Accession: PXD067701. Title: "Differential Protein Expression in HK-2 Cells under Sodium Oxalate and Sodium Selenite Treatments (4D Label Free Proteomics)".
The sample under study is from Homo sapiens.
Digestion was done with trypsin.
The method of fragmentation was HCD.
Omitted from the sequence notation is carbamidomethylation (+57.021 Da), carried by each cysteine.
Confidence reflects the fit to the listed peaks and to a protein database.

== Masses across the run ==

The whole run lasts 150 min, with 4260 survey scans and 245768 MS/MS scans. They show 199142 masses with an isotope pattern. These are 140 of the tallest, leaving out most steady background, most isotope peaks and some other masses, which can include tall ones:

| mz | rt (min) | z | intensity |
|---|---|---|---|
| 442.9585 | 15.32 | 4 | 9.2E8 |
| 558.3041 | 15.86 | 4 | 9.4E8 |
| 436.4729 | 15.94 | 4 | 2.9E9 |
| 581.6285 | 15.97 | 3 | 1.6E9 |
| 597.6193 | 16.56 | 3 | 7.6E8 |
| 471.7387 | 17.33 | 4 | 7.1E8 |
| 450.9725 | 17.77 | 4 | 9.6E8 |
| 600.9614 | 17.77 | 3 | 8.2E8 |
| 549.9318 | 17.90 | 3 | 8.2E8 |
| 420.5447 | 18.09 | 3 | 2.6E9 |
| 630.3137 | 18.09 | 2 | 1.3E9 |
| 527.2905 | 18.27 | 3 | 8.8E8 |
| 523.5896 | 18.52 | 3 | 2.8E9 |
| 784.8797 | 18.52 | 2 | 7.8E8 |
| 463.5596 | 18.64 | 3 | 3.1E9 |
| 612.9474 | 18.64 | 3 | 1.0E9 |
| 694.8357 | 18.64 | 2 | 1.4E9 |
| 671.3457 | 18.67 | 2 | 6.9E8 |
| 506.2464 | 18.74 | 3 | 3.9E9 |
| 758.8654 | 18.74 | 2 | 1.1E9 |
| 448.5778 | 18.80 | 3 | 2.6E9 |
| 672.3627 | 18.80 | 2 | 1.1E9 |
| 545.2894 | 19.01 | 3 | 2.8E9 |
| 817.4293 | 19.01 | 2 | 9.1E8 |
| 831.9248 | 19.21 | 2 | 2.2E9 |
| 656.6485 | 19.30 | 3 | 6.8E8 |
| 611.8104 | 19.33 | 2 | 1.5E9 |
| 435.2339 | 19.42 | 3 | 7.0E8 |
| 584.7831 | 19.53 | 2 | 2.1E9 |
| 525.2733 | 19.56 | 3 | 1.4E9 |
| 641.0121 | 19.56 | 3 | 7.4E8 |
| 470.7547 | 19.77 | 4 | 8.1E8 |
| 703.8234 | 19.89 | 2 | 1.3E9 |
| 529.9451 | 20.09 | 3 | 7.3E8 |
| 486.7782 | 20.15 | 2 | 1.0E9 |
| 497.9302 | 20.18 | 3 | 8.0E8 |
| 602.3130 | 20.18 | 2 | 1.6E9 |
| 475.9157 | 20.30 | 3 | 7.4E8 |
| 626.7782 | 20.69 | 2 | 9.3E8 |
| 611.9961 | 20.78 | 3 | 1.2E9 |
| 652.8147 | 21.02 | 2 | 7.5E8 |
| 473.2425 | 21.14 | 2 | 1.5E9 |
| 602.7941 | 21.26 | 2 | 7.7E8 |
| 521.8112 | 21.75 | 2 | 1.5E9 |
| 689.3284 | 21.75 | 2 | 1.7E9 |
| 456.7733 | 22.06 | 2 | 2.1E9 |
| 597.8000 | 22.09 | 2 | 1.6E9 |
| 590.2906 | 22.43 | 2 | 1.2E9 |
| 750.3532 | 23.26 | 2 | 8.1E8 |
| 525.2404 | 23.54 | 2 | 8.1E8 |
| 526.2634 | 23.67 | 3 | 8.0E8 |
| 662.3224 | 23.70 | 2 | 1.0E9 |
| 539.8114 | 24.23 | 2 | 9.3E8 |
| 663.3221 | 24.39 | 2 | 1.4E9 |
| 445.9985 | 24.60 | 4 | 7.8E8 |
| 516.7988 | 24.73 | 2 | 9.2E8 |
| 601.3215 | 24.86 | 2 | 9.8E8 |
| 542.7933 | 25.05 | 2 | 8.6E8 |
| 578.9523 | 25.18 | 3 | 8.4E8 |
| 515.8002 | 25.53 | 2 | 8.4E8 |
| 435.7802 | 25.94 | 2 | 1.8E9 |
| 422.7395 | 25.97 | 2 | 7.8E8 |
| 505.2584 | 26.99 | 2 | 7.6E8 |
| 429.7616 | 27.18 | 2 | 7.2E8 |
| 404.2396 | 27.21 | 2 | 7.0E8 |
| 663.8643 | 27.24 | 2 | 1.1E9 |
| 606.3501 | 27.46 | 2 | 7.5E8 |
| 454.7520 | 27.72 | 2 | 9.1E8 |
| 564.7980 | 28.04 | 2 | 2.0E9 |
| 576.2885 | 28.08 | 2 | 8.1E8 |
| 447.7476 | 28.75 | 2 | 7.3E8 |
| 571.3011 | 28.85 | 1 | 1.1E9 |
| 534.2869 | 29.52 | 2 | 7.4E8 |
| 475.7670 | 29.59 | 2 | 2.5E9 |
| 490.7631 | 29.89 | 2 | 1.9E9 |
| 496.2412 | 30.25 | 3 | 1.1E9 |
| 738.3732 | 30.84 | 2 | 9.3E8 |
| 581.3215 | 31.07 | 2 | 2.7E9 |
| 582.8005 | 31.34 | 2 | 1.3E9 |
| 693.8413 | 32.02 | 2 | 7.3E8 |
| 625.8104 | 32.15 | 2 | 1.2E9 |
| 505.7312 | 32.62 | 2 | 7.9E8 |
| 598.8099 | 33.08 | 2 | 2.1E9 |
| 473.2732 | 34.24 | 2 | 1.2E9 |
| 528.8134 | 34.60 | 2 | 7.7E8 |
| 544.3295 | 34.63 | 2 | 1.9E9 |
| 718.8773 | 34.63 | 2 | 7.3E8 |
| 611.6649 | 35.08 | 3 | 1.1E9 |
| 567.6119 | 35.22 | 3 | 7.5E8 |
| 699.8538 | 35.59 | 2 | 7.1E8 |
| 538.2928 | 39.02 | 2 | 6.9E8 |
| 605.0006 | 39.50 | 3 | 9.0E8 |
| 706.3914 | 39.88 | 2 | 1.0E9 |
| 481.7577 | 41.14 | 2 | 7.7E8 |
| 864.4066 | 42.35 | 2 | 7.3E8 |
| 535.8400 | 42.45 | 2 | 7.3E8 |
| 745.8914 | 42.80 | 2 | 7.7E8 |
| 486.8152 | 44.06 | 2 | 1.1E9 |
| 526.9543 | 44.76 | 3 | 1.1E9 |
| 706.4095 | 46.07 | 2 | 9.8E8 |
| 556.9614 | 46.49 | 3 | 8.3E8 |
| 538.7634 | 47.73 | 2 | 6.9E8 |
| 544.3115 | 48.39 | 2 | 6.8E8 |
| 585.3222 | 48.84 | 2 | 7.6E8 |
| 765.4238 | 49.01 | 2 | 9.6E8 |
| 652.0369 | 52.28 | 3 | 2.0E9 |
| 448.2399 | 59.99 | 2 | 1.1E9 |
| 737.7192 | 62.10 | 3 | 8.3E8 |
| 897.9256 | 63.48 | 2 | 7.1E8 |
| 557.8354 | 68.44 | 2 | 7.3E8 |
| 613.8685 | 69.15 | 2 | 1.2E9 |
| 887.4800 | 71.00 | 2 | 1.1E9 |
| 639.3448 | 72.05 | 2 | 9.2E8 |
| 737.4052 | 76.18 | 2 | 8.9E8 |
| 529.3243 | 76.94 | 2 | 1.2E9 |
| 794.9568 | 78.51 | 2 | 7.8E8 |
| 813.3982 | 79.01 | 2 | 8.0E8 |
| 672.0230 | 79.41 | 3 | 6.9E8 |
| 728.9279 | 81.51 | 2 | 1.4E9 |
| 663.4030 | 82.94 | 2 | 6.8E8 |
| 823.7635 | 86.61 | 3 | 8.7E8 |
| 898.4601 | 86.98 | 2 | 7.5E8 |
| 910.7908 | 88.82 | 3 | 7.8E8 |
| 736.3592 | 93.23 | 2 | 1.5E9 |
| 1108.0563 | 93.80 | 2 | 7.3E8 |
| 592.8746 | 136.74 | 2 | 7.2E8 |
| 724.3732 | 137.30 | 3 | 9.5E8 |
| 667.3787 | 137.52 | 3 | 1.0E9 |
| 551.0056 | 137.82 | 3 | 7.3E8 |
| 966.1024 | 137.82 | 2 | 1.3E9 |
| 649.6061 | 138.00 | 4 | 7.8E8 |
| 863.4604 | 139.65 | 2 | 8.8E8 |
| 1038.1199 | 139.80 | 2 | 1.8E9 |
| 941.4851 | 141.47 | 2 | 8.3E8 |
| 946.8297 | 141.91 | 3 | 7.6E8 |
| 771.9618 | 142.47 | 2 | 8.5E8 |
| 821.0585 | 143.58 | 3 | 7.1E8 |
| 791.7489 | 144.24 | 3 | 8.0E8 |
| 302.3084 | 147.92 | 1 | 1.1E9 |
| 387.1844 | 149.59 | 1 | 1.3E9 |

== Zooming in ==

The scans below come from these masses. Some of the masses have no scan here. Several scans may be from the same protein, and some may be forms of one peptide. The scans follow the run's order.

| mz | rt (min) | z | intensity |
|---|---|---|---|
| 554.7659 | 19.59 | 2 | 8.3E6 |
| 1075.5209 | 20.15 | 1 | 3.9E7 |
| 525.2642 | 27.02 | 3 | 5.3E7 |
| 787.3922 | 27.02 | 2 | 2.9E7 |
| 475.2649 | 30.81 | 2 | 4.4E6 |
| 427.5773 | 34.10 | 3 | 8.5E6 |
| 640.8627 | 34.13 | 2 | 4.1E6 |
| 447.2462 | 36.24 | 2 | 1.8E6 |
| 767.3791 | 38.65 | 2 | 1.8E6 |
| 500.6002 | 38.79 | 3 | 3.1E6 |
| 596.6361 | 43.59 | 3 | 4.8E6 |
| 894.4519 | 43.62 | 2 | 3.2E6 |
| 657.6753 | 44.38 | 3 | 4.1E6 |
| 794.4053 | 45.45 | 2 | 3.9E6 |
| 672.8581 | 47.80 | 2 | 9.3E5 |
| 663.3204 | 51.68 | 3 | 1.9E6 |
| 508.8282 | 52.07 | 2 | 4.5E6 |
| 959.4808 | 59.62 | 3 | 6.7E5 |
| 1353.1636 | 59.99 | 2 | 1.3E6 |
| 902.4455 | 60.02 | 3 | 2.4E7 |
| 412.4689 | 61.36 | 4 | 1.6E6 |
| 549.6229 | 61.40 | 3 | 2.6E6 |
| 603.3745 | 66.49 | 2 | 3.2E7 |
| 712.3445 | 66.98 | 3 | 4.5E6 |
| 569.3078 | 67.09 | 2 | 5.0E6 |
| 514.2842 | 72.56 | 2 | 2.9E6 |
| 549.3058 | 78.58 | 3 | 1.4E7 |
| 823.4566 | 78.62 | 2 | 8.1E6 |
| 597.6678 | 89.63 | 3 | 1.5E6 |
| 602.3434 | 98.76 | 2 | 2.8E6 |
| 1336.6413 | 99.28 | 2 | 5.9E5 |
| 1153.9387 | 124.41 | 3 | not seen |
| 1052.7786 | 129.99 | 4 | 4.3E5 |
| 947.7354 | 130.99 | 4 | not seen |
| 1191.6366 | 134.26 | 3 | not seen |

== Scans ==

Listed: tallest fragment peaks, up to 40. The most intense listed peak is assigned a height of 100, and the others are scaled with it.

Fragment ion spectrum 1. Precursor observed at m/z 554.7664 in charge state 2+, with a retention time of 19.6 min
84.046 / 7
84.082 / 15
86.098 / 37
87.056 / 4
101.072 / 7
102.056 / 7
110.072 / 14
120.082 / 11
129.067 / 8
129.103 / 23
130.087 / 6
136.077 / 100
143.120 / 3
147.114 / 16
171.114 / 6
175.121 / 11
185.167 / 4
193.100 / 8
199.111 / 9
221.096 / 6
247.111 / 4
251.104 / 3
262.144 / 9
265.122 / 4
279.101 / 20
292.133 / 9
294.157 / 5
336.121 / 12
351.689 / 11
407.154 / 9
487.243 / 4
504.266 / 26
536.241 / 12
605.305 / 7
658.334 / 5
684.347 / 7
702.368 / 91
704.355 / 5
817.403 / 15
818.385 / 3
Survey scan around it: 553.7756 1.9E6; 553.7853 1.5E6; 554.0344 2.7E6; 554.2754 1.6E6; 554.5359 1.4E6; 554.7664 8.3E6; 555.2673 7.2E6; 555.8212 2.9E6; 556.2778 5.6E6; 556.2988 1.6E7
Sequence: AGYDPTPTMR [99%]
Assignments: y1+ +R = 175.121 | y4+ +PTM = 504.266 | y6+ +PT = 702.368 | y6++ = 351.689 | y7+ +D = 817.403 | b2+ +AG = 129.067 | b3+ +Y = 292.133 | y4-NH3+ = 487.243 | y5-H2O++ = 294.157 | a2+ = 101.072 | internal PT-CO = 171.114 | internal GY-CO = 193.100 | internal PT = 199.111 | internal GY = 221.096 | internal YD-CO = 251.104 | internal YD = 279.101 | internal GYD = 336.121 | imm. Y = 136.077

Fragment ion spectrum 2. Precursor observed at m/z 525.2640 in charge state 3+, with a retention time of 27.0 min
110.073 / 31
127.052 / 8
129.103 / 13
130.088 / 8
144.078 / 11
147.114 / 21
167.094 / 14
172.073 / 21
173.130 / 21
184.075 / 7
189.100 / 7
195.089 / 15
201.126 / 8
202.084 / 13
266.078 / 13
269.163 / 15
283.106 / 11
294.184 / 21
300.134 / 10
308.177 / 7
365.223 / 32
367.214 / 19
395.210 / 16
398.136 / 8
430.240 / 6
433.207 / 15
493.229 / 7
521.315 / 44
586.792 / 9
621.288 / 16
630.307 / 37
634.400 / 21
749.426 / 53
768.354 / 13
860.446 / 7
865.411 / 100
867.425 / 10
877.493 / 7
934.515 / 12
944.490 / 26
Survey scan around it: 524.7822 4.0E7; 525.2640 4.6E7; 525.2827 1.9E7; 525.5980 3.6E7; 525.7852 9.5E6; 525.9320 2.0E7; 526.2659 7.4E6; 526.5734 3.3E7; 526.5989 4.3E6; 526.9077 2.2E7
Sequence: GGSLSLGHPFGATGCR [90%]
Assignments: y4+ = 493.229 | y6+ +GA = 621.288 | y7+ +F = 768.354 | y8+ +P = 865.411 | y8++ = 433.207 | y11++ +LGH = 586.792 | y12++ +S = 630.307 | b3+ +GGS = 202.084 | b3-H2O+ = 184.075 | internal LGH = 308.177 | internal SLGH = 395.210 | imm. H = 110.073

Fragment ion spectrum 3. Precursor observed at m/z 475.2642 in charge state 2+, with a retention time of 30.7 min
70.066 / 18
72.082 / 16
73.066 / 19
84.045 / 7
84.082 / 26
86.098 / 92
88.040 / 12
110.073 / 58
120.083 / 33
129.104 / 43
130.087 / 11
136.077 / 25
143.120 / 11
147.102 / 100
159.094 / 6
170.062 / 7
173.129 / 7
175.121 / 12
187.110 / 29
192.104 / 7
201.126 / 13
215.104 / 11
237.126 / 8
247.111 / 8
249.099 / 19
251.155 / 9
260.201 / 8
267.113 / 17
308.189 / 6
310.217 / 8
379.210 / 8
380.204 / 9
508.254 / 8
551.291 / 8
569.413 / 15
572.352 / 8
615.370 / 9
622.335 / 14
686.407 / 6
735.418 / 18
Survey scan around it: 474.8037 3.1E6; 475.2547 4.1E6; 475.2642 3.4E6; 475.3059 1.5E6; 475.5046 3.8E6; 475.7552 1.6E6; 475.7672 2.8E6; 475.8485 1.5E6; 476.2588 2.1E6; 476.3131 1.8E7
Sequence: DVLANVYR [70%]
Assignments: y1+ +R = 175.121 | y4+ +NVY = 551.291 | y5+ +A = 622.335 | y6+ +L = 735.418 | b2+ +DV = 215.104 | a1+ = 88.040 | a2+ = 187.110 | imm. V = 72.082 | imm. L/I = 86.098 | imm. Y = 136.077

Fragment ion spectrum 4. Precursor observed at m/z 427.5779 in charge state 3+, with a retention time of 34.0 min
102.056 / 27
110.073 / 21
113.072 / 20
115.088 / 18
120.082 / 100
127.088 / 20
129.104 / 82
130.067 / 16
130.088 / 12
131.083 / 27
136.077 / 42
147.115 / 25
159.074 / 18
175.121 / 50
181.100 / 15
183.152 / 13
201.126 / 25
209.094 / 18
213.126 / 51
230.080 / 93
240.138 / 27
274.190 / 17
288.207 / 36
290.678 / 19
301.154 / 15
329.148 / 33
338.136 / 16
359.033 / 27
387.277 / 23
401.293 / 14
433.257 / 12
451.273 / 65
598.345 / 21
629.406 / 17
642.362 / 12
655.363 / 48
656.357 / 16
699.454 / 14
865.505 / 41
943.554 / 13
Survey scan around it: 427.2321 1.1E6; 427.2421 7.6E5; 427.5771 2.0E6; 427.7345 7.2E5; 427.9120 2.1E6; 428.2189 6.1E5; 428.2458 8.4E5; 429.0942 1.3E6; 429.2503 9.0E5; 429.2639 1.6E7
Sequence: GTEKPLGFYIR [99%]
Assignments: y1+ +R = 175.121 | y2+ +I = 288.207 | y3+ +Y = 451.273 | y4+ +F = 598.345 | y5+ +G = 655.363 | y7+ +PL = 865.505 | y7++ = 433.257 | a2+ = 131.083 | imm. E = 102.056 | imm. F = 120.082 | imm. Y = 136.077

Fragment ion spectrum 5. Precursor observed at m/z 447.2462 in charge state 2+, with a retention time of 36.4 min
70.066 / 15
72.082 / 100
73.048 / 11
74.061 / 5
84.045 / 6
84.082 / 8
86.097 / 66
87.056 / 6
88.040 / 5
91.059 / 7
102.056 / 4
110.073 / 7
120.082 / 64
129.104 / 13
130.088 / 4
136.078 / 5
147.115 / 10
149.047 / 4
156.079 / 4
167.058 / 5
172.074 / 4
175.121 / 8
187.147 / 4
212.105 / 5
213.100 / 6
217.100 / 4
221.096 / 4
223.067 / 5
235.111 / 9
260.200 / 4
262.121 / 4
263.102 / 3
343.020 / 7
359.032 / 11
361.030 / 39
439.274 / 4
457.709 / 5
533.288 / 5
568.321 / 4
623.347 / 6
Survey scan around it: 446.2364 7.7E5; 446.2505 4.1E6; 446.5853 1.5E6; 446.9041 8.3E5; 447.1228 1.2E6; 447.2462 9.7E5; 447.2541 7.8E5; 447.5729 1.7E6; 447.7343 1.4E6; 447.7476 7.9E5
Sequence: NGVTDFIK [25%]
Assignments: y1+ +K = 147.115 | y2+ +I = 260.200 | y5+ +TDF = 623.347 | b2+ +NG = 172.074 | y1-H2O+ = 129.104 | y1-NH3+ = 130.088 | a1+ = 87.056 | internal DF = 263.102 | imm. V = 72.082 | imm. T = 74.061 | imm. K-NH3 = 84.082 | imm. L/I = 86.097 | imm. D = 88.040 | imm. F = 120.082

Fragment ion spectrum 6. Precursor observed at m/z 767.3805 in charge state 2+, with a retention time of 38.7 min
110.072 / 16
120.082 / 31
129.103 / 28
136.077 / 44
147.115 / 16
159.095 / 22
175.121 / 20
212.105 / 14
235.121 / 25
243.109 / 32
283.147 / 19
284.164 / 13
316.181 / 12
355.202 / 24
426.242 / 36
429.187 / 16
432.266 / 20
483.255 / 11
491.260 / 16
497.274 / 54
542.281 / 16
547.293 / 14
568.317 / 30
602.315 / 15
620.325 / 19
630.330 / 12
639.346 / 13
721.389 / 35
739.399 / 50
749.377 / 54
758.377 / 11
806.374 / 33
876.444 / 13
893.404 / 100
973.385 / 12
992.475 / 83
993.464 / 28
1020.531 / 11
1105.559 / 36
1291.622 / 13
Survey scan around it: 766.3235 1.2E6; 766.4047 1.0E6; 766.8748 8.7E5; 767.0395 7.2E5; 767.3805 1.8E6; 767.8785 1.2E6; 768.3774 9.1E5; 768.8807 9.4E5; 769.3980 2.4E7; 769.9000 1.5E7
Sequence: GGQWLVSGSDDGSLR [99%]
Assignments: y1+ +R = 175.121 | y4+ +GSL = 432.266 | y5+ +D = 547.293 | y8+ +GSD = 806.374 | y9+ +S = 893.404 | y10+ +V = 992.475 | y11+ +L = 1105.559 | y12+ +W = 1291.622 | b3+ +GGQ = 243.109 | b4+ +W = 429.187 | b5+ +L = 542.281 | parent-H2O++ = 758.377 | imm. W = 159.095

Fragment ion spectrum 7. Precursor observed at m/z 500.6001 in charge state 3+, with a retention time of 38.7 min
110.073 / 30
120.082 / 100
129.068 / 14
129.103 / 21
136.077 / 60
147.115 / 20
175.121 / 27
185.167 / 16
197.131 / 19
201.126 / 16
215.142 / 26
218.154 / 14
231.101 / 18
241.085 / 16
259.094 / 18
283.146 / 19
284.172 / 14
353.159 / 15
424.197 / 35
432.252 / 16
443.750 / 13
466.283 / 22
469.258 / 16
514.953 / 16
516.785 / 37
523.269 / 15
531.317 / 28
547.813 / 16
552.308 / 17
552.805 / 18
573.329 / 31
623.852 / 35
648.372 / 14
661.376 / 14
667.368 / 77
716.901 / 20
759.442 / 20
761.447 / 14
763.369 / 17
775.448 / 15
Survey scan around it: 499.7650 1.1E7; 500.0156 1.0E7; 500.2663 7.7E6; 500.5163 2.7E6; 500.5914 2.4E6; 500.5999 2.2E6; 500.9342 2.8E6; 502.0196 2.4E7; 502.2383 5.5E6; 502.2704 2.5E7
Sequence: EEFYGLLQHVHK [99%]
Assignments: y1+ +K = 147.115 | y2+ +H = 284.172 | y5+ +QHV = 648.372 | y6+ +L = 761.447 | y8++ +GL = 466.283 | y9++ +Y = 547.813 | b2+ +EE = 259.094 | y1-H2O+ = 129.103 | b2-H2O+ = 241.085 | a2+ = 231.101 | imm. H = 110.073 | imm. F = 120.082 | imm. Y = 136.077

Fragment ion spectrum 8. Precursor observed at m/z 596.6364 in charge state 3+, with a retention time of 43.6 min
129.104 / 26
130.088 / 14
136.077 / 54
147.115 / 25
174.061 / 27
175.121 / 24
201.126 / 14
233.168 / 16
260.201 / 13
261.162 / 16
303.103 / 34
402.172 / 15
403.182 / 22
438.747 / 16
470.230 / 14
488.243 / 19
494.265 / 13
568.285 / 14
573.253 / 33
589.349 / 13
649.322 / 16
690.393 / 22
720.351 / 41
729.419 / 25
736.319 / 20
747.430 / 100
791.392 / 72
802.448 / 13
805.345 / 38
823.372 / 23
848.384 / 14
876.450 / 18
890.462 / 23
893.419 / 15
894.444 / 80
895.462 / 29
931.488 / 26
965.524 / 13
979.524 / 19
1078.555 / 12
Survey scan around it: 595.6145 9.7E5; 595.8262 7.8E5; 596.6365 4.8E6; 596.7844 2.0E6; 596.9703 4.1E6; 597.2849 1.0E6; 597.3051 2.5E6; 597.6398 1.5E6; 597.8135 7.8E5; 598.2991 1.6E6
Sequence: KEEADYSAFGTDTLIK [99%]
Assignments: y1+ +K = 147.115 | y2+ +I = 260.201 | y5+ +DTL = 589.349 | y6+ +T = 690.393 | y7+ +G = 747.430 | y9+ +AF = 965.524 | b5+ = 573.253 | b6+ +Y = 736.319 | y1-H2O+ = 129.104 | y1-NH3+ = 130.088 | y7-H2O+ = 729.419 | y8-H2O++ = 438.747 | b7-H2O+ = 805.345 | parent++ = 894.444 | imm. Y = 136.077

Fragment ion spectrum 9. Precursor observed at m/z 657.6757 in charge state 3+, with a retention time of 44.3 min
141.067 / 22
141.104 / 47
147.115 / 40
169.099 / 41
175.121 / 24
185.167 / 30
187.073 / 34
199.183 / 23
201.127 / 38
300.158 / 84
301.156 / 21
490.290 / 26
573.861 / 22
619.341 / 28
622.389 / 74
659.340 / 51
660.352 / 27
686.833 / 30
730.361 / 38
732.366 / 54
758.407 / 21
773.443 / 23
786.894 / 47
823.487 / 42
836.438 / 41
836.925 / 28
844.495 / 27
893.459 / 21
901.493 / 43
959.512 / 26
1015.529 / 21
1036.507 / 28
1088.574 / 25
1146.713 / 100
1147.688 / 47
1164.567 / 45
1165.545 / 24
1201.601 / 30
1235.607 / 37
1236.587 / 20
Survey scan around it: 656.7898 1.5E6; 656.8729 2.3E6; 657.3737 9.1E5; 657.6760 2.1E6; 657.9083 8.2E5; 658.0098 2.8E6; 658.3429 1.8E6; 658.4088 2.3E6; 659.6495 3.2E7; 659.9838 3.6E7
Sequence: ADLVISHAGAGSCLETLEK [99%]
Assignments: y1+ +K = 147.115 | y4+ +TLE = 490.290 | y5+ +E = 619.341 | y9+ = 1036.507 | y11+ +GA = 1164.567 | y12+ +A = 1235.607 | y13++ +H = 686.833 | y14++ +S = 730.361 | y15++ +I = 786.894 | y16++ +V = 836.438 | b2+ +AD = 187.073 | b3+ +L = 300.158 | b15-H2O++ = 732.366

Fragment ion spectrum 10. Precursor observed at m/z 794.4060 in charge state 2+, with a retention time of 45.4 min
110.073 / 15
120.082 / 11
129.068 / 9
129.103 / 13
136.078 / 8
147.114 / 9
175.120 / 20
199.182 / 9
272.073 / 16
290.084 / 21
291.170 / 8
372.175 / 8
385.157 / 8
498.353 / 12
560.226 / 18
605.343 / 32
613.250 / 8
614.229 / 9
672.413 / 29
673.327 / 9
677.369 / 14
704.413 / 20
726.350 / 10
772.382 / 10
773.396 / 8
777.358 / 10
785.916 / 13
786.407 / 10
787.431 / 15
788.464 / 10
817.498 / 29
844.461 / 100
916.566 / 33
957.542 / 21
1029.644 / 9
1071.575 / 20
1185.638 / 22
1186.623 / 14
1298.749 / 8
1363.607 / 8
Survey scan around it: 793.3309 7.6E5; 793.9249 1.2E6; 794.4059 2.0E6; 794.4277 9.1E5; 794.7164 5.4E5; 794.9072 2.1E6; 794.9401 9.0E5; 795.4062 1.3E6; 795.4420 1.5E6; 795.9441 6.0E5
Sequence: ECLNNIGDSSPLIR [99%]
Assignments: y1+ +R = 175.120 | y4+ +PLI = 498.353 | y6+ +SS = 672.413 | y7+ +D = 787.431 | y8+ +G = 844.461 | y9+ +I = 957.542 | y10+ +N = 1071.575 | y11+ +N = 1185.638 | b2+ +EC = 290.084 | b2-H2O+ = 272.073 | b3-H2O+ = 385.157 | b5-H2O+ = 613.250 | b5-NH3+ = 614.229

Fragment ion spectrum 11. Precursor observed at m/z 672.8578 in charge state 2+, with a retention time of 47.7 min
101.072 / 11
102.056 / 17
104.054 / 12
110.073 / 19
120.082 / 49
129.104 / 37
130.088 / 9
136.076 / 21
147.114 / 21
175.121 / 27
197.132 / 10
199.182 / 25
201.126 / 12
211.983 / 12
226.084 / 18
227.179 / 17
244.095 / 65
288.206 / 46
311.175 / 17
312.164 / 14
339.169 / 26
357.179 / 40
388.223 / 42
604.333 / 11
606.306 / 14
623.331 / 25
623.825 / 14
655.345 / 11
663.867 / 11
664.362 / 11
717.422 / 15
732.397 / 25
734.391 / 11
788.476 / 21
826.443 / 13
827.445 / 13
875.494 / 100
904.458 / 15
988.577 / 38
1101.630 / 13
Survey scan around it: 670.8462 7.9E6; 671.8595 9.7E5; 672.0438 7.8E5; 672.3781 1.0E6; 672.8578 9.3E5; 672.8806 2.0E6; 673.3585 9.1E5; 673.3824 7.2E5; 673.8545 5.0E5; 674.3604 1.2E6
Sequence: VPDNQQFLDLR [90%]
Assignments: y1+ +R = 175.121 | y2+ +L = 288.206 | b2+ +VP = 197.132 | imm. Q = 101.072 | imm. F = 120.082

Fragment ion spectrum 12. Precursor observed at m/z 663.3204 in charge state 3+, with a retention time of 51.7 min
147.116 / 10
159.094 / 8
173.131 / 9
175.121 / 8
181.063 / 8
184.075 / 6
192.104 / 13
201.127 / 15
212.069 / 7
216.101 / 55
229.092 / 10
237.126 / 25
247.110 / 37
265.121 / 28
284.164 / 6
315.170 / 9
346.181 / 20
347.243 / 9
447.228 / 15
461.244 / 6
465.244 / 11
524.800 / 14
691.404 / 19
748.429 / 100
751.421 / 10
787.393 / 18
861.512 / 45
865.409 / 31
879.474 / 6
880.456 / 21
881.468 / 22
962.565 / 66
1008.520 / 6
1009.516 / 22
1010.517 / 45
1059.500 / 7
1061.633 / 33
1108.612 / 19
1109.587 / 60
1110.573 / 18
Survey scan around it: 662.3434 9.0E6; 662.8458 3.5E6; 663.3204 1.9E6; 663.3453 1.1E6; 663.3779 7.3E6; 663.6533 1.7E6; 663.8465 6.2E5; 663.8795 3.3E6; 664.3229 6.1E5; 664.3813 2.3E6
Sequence: NNWGGSLSLGHPFGATGCR [80%]
Assignments: y1+ +R = 175.121 | y4++ +TGC = 247.110 | y8+ = 865.409 | y10+ +GH = 1059.500 | y16++ = 787.393 | b2+ +NN = 229.092 | b2-NH3+ = 212.069 | imm. W = 159.094

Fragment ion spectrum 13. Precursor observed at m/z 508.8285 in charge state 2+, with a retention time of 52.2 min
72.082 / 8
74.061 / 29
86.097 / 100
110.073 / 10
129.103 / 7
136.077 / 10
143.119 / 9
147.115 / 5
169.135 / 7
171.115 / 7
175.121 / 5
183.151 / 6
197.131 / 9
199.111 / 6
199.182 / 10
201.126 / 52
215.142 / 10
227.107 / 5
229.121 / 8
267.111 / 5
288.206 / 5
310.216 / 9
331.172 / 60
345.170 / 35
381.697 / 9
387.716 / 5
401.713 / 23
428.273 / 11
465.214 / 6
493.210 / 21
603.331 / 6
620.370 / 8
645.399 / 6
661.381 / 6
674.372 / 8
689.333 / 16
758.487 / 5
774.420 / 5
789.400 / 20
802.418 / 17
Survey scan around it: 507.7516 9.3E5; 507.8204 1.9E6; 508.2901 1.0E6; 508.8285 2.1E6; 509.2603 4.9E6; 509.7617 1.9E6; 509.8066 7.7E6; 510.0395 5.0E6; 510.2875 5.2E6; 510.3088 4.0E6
Sequence: GILITTIASK [25%]
Assignments: y1+ +K = 147.115 | y6+ = 620.370 | b2+ +GI = 171.115 | y1-H2O+ = 129.103 | y6-NH3+ = 603.331 | a2+ = 143.119 | imm. T = 74.061 | imm. L/I = 86.097

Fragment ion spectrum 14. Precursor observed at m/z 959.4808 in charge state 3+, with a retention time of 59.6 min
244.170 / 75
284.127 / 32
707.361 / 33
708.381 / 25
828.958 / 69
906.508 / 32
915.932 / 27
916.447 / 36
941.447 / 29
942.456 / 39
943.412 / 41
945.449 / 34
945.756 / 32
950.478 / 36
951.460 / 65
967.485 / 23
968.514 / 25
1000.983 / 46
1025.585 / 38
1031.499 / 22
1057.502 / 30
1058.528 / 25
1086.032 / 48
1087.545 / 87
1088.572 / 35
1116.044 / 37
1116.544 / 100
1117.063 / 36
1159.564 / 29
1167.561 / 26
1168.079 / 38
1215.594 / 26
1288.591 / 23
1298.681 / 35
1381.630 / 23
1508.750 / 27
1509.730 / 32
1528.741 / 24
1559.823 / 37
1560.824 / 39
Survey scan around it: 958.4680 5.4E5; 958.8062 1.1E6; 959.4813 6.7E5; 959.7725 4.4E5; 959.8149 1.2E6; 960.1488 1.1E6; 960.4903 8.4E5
Sequence: K(carb)EGGQYGLVAACAAGGQGHAMIVEAYPK [40%]
Assignments: y2+ +PK = 244.170 | y15+ = 1528.741 | y18++ +ACA = 915.932 | y19++ +A = 951.460 | y20++ +V = 1000.983 | y22++ +GL = 1086.032 | y23++ +Y = 1167.561 | y19-H2O++ = 942.456 | b2-NH3+ = 284.127

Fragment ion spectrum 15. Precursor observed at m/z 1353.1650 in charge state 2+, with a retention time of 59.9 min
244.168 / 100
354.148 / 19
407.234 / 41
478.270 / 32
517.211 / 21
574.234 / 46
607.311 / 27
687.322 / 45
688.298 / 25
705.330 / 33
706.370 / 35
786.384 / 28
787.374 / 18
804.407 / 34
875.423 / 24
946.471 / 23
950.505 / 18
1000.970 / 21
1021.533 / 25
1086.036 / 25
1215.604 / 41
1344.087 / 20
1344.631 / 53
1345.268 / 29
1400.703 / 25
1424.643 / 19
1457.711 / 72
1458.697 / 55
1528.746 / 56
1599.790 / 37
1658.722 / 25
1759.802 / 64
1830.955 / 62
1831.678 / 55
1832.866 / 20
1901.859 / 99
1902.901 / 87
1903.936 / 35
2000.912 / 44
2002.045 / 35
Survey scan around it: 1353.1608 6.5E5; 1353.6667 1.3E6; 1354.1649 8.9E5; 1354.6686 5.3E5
Sequence: EGGQYGLVAACAAGGQGHAMIVEAYPK [99%]
Assignments: y2+ +PK = 244.168 | y3+ +Y = 407.234 | y4+ +A = 478.270 | y5+ +E = 607.311 | y6+ +V = 706.370 | y8+ +MI = 950.505 | y9+ +A = 1021.533 | y11+ +GH = 1215.604 | y13+ +GQ = 1400.703 | y14+ +G = 1457.711 | y15+ +A = 1528.746 | y16+ +A = 1599.790 | y17+ +C = 1759.802 | y20++ +VAA = 1000.970 | y22++ +GL = 1086.036 | b7+ = 705.330 | b9+ +VA = 875.423 | b10+ +A = 946.471 | b4-H2O+ = 354.148 | b5-H2O+ = 517.211 | b6-H2O+ = 574.234 | b7-H2O+ = 687.322 | b7-NH3+ = 688.298 | b8-H2O+ = 786.384 | b8-NH3+ = 787.374 | parent-NH3++ = 1344.631

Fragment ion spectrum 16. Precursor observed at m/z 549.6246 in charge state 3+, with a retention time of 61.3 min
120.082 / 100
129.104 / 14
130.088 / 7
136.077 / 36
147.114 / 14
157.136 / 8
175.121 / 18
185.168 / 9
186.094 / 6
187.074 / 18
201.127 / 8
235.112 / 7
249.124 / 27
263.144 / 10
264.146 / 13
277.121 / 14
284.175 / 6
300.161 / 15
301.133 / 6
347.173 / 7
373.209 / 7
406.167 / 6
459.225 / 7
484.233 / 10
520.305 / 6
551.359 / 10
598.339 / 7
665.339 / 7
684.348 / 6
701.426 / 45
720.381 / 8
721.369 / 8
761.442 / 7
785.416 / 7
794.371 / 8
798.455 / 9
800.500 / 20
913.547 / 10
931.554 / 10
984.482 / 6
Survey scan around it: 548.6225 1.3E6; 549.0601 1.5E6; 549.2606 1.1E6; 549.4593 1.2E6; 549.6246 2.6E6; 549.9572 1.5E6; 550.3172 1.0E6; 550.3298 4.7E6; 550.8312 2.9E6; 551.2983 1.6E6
Relative to scan 7, this peptide measures about 147.07 Da heavier. Shared peaks include scan 7's y1+ and y2+. Moved by the same mass: that scan's b2+ to 406.167 (b3+ here).
Sequence: FEEFYGLLQHVHK [99%]
Assignments: y1+ +K = 147.114 | y2+ +H = 284.175 | y4+ +HV = 520.305 | y8+ = 931.554 | b2+ +FE = 277.121 | b3+ +E = 406.167 | y1-H2O+ = 129.104 | y1-NH3+ = 130.088 | a2+ = 249.124 | imm. F = 120.082 | imm. Y = 136.077

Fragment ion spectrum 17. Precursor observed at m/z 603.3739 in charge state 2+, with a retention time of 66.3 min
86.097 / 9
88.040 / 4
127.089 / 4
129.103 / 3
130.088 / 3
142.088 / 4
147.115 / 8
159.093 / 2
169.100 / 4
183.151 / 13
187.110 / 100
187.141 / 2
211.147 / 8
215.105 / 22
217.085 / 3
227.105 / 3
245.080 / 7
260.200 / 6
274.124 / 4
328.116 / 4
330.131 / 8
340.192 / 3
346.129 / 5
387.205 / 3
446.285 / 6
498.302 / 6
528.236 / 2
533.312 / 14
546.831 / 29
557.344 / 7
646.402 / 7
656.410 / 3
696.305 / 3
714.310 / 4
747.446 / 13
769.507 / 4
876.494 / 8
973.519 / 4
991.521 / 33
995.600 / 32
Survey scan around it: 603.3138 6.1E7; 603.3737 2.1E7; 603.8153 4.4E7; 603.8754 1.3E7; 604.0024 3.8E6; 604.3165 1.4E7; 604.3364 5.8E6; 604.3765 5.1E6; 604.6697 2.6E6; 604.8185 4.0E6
Sequence: LPPEIVPATLR [99%]
Assignments: y5+ = 557.344 | y6+ +V = 656.410 | y7+ +I = 769.507 | y9+ +PE = 995.600 | y9++ = 498.302 | y10++ +P = 546.831 | b2+ +LP = 211.147 | a2+ = 183.151 | internal PEI = 340.192 | imm. L/I = 86.097

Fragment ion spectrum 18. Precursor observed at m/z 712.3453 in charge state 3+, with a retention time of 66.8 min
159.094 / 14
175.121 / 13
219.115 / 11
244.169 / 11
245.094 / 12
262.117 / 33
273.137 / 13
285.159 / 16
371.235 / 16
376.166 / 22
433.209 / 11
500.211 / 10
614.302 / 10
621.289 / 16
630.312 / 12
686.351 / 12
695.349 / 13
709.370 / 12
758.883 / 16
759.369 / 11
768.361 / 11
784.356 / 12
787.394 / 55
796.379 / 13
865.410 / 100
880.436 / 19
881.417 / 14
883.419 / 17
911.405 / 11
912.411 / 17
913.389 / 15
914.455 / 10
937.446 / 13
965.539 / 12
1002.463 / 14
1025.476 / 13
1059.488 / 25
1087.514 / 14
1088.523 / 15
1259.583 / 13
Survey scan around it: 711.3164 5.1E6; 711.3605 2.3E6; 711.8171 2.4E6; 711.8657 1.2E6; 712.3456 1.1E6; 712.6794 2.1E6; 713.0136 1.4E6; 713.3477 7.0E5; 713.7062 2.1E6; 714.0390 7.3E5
Against scan 2, the neutral mass is about 561.24 Da heavier. Shared peaks include that scan's y6+, y7+, y8+, y8++ and y12++.
Sequence: FNNWGGSLSLGHPFGATGCR [99%]
Assignments: y1+ +R = 175.121 | y6+ = 621.289 | y7+ +F = 768.361 | y8+ +P = 865.410 | y8++ = 433.209 | y9+ +H = 1002.463 | y10+ +G = 1059.488 | y12+ +SL = 1259.583 | y12++ = 630.312 | y15++ +GSL = 758.883 | y16++ +G = 787.394 | y17++ +W = 880.436 | y18++ +N = 937.446 | b2+ +FN = 262.117 | b3+ +N = 376.166 | b2-NH3+ = 245.094 | internal LSLG = 371.235 | imm. W = 159.094

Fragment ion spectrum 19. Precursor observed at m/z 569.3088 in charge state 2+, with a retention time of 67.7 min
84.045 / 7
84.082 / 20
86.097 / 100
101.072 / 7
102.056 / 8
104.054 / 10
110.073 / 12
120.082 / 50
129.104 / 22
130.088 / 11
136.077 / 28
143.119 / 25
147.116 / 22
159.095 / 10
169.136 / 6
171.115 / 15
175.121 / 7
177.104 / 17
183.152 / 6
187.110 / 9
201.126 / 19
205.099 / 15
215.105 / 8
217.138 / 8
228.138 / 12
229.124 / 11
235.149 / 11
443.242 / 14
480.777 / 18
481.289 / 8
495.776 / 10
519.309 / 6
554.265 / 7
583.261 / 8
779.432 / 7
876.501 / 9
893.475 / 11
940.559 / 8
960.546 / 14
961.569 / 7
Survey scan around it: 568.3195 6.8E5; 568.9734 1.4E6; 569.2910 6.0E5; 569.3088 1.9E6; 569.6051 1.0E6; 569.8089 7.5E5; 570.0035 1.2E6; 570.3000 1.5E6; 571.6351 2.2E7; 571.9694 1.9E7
Sequence: FPNGVTDFIK [60%]
Assignments: y7+ = 779.432 | y8+ +N = 893.475 | y1-H2O+ = 129.104 | y1-NH3+ = 130.088 | a2+ = 217.138 | imm. K-NH3 = 84.082 | imm. L/I = 86.097 | imm. F = 120.082

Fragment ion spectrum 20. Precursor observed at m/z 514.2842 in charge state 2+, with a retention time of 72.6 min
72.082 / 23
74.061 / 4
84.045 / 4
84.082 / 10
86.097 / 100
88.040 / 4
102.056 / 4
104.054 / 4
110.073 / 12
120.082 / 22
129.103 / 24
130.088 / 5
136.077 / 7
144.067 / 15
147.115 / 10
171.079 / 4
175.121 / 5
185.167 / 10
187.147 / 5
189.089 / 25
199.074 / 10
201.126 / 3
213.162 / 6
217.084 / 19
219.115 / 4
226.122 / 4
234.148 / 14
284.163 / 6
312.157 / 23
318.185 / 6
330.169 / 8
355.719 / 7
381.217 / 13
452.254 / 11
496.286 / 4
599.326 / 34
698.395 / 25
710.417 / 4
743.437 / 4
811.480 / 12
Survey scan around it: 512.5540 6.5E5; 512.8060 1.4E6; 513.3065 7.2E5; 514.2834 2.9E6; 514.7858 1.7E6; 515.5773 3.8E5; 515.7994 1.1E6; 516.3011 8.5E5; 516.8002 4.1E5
Sequence: DTLVFAFSK [99%]
Assignments: y1+ +K = 147.115 | y2+ +S = 234.148 | y3+ +F = 381.217 | y4+ +A = 452.254 | y5+ +F = 599.326 | y6+ +V = 698.395 | y7+ +L = 811.480 | b2+ +DT = 217.084 | b3+ +L = 330.169 | y1-H2O+ = 129.103 | y1-NH3+ = 130.088 | b2-H2O+ = 199.074 | b3-H2O+ = 312.157 | a1+ = 88.040 | a2+ = 189.089 | internal LV-CO = 185.167 | internal LV = 213.162 | internal FA = 219.115 | internal VFA = 318.185 | imm. V = 72.082 | imm. T = 74.061 | imm. K-NH3 = 84.082 | imm. L/I = 86.097 | imm. F = 120.082

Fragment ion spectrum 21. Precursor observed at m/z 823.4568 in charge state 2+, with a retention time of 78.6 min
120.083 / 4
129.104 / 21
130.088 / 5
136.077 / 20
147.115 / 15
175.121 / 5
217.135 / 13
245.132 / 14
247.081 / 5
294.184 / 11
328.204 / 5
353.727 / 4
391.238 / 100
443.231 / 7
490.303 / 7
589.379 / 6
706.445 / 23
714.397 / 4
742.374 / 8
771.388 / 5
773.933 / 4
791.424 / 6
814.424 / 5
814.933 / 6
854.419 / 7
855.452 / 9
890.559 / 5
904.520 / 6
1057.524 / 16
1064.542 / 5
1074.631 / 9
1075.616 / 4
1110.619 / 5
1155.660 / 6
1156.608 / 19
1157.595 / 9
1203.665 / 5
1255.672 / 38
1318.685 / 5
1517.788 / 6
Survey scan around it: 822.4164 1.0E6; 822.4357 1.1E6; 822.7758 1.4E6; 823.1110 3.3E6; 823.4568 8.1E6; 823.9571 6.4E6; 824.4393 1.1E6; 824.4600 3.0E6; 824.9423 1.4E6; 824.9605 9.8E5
Sequence: KAQDEGLLSDVVPFK [99%]
Assignments: y1+ +K = 147.115 | y2+ +F = 294.184 | y3+ +P = 391.238 | y4+ +V = 490.303 | y5+ +V = 589.379 | y7+ +SD = 791.424 | y8+ +L = 904.520 | y10+ +GL = 1074.631 | y11+ +E = 1203.665 | y12+ +D = 1318.685 | y14+ +AQ = 1517.788 | b3+ +KAQ = 328.204 | b4+ +D = 443.231 | b7+ +EGL = 742.374 | b8+ +L = 855.452 | b10+ +SD = 1057.524 | b11+ +V = 1156.608 | b12+ +V = 1255.672 | y1-H2O+ = 129.104 | y1-NH3+ = 130.088 | parent-H2O++ = 814.424 | parent-NH3++ = 814.933 | internal PF-CO = 217.135 | internal PF = 245.132 | imm. F = 120.083

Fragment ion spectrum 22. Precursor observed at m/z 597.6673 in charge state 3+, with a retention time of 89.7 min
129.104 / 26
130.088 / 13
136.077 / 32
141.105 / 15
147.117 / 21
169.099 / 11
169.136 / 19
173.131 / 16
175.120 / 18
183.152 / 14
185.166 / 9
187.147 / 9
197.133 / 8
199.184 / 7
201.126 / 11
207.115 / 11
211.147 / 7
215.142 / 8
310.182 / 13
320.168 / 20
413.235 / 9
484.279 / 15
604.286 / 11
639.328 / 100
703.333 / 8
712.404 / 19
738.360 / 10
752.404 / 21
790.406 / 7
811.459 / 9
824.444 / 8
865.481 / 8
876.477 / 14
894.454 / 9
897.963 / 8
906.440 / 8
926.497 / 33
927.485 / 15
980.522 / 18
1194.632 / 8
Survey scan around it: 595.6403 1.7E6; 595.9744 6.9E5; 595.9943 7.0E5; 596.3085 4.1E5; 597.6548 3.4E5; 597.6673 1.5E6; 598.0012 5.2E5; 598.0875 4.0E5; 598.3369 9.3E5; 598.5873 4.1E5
Sequence: PVSSIIDVDILPETHR [99%]
Assignments: y1+ +R = 175.120 | y3+ +TH = 413.235 | y3++ = 207.115 | y5+ +PE = 639.328 | y5++ = 320.168 | y6+ +L = 752.404 | y7+ +I = 865.481 | y8+ +D = 980.522 | y10+ +DV = 1194.632 | b2+ +PV = 197.133 | b5+ +SSI = 484.279 | b7+ +ID = 712.404 | b8+ +V = 811.459 | b9+ +D = 926.497 | a2+ = 169.136 | internal SI-CO = 173.131 | internal LP-CO = 183.152 | internal SI = 201.126 | internal LP = 211.147

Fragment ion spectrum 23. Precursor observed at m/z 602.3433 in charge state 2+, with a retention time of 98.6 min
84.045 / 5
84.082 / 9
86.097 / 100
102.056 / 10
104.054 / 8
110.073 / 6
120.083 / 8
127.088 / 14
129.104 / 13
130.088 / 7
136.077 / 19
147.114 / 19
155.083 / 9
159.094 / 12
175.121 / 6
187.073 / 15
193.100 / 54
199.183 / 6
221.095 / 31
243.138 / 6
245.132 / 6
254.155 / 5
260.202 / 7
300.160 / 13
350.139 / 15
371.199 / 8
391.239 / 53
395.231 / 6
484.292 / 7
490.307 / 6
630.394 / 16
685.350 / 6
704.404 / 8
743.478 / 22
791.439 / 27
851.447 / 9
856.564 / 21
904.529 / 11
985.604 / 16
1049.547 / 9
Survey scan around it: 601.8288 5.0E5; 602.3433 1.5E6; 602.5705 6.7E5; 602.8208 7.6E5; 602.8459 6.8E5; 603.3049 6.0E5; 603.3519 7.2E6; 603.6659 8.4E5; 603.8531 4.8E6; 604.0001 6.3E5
Relative to scan 21, the neutral mass is about 442.23 Da lighter. Recurring here: scan 21's y1+, y3+, y4+, y7+ and y8+.
Sequence: EGLLSDVVPFK [99%]
Assignments: y1+ +K = 147.114 | y3+ +PF = 391.239 | y4+ +V = 490.307 | y6+ +DV = 704.404 | y7+ +S = 791.439 | y8+ +L = 904.529 | b2+ +EG = 187.073 | b3+ +L = 300.160 | y1-H2O+ = 129.104 | y1-NH3+ = 130.088 | b4-H2O+ = 395.231 | a1+ = 102.056 | internal PF = 245.132 | imm. E-H2O = 84.045 | imm. K-NH3 = 84.082 | imm. L/I = 86.097 | imm. F = 120.083

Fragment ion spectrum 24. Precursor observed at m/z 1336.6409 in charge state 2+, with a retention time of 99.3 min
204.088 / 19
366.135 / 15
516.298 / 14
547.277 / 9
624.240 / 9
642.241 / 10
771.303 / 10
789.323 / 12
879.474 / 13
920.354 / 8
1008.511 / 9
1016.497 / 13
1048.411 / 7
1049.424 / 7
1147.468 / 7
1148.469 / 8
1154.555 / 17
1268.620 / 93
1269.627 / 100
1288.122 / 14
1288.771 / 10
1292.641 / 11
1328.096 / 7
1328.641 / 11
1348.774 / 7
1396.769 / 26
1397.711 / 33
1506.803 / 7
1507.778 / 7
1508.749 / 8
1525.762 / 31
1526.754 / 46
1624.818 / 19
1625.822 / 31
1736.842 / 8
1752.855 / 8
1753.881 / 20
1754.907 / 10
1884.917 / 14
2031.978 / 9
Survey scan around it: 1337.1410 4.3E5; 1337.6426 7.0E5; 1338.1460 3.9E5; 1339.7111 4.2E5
Sequence: SYDFEFMQVEKPYESYIGANVR [90%]
Assignments: y5+ = 516.298 | y8+ +SYI = 879.474 | y9+ +E = 1008.511 | y11+ +PY = 1268.620 | y13+ +EK = 1525.762 | y14+ +V = 1624.818 | b3+ +SYD = 366.135 | b5+ +FE = 642.241 | b6+ +F = 789.323 | b7+ +M = 920.354 | b8+ +Q = 1048.411 | b9+ +V = 1147.468 | y10-NH3+ = 1154.555 | y13-H2O+ = 1507.778 | y13-NH3+ = 1508.749 | b5-H2O+ = 624.240 | b6-H2O+ = 771.303 | parent-NH3++ = 1328.096 | b9+ isotope = 1148.469 | y11+ isotope = 1269.627 | y13+ isotope = 1526.754 | y14+ isotope = 1625.822

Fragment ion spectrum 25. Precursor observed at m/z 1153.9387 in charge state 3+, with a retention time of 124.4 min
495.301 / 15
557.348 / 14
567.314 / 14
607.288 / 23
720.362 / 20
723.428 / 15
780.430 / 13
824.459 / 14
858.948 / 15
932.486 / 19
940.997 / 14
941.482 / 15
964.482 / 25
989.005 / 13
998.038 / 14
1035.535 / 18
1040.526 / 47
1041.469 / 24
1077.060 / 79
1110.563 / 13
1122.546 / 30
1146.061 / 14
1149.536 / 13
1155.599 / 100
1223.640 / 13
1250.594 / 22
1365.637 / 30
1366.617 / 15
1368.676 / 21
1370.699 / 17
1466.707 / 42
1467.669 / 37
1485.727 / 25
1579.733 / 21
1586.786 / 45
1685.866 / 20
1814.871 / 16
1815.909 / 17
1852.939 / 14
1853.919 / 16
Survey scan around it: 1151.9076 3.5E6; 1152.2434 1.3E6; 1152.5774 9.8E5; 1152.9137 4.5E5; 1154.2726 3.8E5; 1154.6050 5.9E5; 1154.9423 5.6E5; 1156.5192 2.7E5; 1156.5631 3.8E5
Sequence: KPAFIKPYGTVTAANSSFLTDGASAMLIMAEEK [90%]
Assignments: y6+ = 720.362 | y8+ +ML = 964.482 | y9+ +A = 1035.535 | y10+ +S = 1122.546 | y12+ +GA = 1250.594 | y13+ +D = 1365.637 | y14+ +T = 1466.707 | b5+ = 557.348 | b15++ = 780.430 | b18++ +SSF = 940.997 | b27++ = 1370.699 | b17-NH3++ = 858.948 | b18-NH3++ = 932.486

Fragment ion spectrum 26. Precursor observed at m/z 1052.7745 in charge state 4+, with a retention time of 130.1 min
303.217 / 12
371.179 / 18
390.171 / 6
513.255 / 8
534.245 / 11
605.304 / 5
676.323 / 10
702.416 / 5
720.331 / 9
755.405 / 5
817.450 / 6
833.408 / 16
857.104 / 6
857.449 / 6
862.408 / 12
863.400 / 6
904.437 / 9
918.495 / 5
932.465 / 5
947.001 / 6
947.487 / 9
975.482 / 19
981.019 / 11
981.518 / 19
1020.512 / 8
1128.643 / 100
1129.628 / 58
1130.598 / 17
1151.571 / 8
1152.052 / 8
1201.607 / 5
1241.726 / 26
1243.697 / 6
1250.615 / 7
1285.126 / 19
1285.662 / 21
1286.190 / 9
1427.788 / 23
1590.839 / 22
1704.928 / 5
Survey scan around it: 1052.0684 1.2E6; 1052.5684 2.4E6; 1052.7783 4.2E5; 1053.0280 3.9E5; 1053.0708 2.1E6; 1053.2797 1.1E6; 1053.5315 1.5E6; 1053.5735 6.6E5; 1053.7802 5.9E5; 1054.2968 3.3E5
Sequence: LQSGQFGDVGFNPYEPAVDFFSGDVMIHPVTNRPADKR [60%]
Assignments: y2+ +KR = 303.217 | y14++ = 817.450 | y17++ +SGD = 947.001 | y18++ +F = 1020.512 | y20++ +DF = 1151.571 | y23+++ +PAV = 857.104 | b9+ = 932.465

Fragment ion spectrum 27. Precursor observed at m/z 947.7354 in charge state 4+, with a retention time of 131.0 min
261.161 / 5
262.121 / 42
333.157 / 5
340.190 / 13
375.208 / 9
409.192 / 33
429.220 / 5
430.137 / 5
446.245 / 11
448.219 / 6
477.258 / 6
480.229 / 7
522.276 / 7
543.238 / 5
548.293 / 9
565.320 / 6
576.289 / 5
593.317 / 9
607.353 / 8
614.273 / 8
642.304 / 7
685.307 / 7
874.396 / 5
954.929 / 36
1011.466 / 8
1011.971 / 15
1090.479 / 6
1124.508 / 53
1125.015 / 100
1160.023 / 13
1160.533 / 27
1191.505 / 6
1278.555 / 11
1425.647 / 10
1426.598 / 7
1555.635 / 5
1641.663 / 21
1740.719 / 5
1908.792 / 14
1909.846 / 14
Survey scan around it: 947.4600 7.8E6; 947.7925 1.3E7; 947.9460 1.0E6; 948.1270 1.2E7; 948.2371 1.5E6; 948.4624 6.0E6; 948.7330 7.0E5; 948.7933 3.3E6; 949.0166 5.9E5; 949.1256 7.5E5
Sequence: LSLISKFRFN(deam)FLAPELPAVSEFSTSETMGHSADR at M+2 [65%] or LSLISKFRFNFLAPELPAVSEFSTSETMGHSADR at M+3 [25%]
Assignments (top candidate): y4+ = 448.219 | y6+ +GH = 642.304 | y8+ +TM = 874.396 | y10+ +SE = 1090.479 | y11+ +T = 1191.505 | y12+ +S = 1278.555 | y15+ +SEF = 1641.663 | y16+ +V = 1740.719 | y18++ +PA = 954.929 | y19++ +L = 1011.466 | y21++ +PE = 1124.508 | y22++ +A = 1160.023 | internal PEL = 340.190 | y19++ isotope = 1011.971 | y21++ isotope = 1125.015 | y22++ isotope = 1160.533

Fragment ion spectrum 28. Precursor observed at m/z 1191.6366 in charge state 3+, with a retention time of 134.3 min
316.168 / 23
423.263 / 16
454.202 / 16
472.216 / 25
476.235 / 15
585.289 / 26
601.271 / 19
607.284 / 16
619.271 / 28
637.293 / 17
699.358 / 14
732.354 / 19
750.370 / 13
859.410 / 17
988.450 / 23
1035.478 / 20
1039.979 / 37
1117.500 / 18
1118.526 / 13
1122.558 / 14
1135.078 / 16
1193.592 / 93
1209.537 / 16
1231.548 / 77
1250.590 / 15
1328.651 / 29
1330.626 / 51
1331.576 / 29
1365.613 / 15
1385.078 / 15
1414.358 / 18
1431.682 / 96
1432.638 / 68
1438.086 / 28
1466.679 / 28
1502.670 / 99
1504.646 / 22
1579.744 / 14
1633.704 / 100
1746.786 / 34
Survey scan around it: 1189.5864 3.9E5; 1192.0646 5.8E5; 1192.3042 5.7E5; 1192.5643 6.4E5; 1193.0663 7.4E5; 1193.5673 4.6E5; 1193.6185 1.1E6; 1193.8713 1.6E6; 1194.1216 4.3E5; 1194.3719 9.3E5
Against scan 25, this peptide measures about 113.09 Da heavier. The peaks in common include scan 25's y10+, y12+, y13+ and y14+.
Sequence: LKPAFIKPYGTVTAANSSFLTDGASAMLIMAEEK [60%]
Assignments: y4+ = 476.235 | y5+ +M = 607.284 | y10+ = 1122.558 | y11+ +A = 1193.592 | y12+ +G = 1250.590 | y13+ +D = 1365.613 | y14+ +T = 1466.679 | y15+ +L = 1579.744 | y26-H2O++ = 1330.626 | internal AML = 316.168

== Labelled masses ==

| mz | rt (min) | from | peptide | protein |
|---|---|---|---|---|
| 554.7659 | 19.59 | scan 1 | AGYDPTPTMR | VPS26A |
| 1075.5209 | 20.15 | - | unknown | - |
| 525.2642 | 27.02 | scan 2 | GGSLSLGHPFGATGCR | HADHB |
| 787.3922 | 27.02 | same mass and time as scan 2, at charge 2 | GGSLSLGHPFGATGCR | HADHB |
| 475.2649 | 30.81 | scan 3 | DVLANVYR (uncertain) | TNPO1, if the peptide is right |
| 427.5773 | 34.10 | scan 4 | GTEKPLGFYIR | PARD6B |
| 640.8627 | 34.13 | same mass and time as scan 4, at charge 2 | GTEKPLGFYIR | PARD6B |
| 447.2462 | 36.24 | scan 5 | NGVTDFIK (only a guess) | TNPO1, if the peptide is right |
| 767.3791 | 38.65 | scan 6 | GGQWLVSGSDDGSLR | BOP1 |
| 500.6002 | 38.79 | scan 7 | EEFYGLLQHVHK | PARD6B |
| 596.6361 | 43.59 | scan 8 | KEEADYSAFGTDTLIK | PARD6B |
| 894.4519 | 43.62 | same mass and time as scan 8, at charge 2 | KEEADYSAFGTDTLIK | PARD6B |
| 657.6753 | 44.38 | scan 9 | ADLVISHAGAGSCLETLEK | ALG13 |
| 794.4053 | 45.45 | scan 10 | ECLNNIGDSSPLIR | TNPO1 |
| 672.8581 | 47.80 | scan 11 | VPDNQQFLDLR | GTPBP2 |
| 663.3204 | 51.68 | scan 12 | NNWGGSLSLGHPFGATGCR (uncertain) | HADHB, if the peptide is right |
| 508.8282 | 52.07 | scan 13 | GILITTIASK (only a guess) | TNPO1 (or a close relative), if the peptide is right |
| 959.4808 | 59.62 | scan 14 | K(carb)EGGQYGLVAACAAGGQGHAMIVEAYPK (only a guess) | HADHB, if the peptide is right |
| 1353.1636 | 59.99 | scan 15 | EGGQYGLVAACAAGGQGHAMIVEAYPK | HADHB |
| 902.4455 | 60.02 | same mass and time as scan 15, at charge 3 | EGGQYGLVAACAAGGQGHAMIVEAYPK | HADHB |
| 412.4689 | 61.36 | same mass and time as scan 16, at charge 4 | FEEFYGLLQHVHK | PARD6B |
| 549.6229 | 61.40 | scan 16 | FEEFYGLLQHVHK | PARD6B |
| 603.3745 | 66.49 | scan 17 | LPPEIVPATLR | RPS10 |
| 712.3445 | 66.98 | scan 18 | FNNWGGSLSLGHPFGATGCR | HADHB |
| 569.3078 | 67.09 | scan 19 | FPNGVTDFIK (uncertain) | TNPO1, if the peptide is right |
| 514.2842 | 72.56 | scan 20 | DTLVFAFSK | TNPO1 |
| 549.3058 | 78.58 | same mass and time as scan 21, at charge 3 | KAQDEGLLSDVVPFK | HADHB |
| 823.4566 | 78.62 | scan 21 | KAQDEGLLSDVVPFK | HADHB |
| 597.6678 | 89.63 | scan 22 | PVSSIIDVDILPETHR | PARD6B |
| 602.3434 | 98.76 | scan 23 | EGLLSDVVPFK | HADHB |
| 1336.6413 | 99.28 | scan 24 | SYDFEFMQVEKPYESYIGANVR | VPS26A |
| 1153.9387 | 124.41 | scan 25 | KPAFIKPYGTVTAANSSFLTDGASAMLIMAEEK | HADHB |
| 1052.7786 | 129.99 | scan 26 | LQSGQFGDVGFNPYEPAVDFFSGDVMIHPVTNRPADKR (uncertain) | BOP1, if the peptide is right |
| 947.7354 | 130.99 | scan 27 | LSLISKFRFN(deam)FLAPELPAVSEFSTSETMGHSADR at M+2 (uncertain) | HADHB |
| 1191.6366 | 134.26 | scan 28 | LKPAFIKPYGTVTAANSSFLTDGASAMLIMAEEK (uncertain) | HADHB, if the peptide is right |

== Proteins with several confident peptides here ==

- Scans 1 and 24: 2 peptides of Vacuolar protein sorting-associated protein 26A (VPS26A, O75436). These scans cover residues 106-127 and 253-262 of its 327 residues.
- Scans 2, 15, 18, 21, 23, 25 and 27: 7 peptides of Trifunctional enzyme subunit beta, mitochondrial (HADHB, P55084). These scans cover residues 196-229, 254-268, 293-325, 417-436 and 448-474 of its 474 residues. Scans 12, 14 and 28 may belong here too.
- Scans 4, 7, 8, 16 and 22: 5 peptides of Partitioning defective 6 homolog beta (PARD6B, Q9BYG5). These scans cover residues 40-52, 96-111, 141-156 and 164-174 of its 372 residues.
- Scans 10 and 20: 2 peptides of Transportin-1 (TNPO1, Q92973). These scans cover residues 102-115 and 532-540 of its 898 residues. Scans 3, 5, 13 and 19 may belong here too.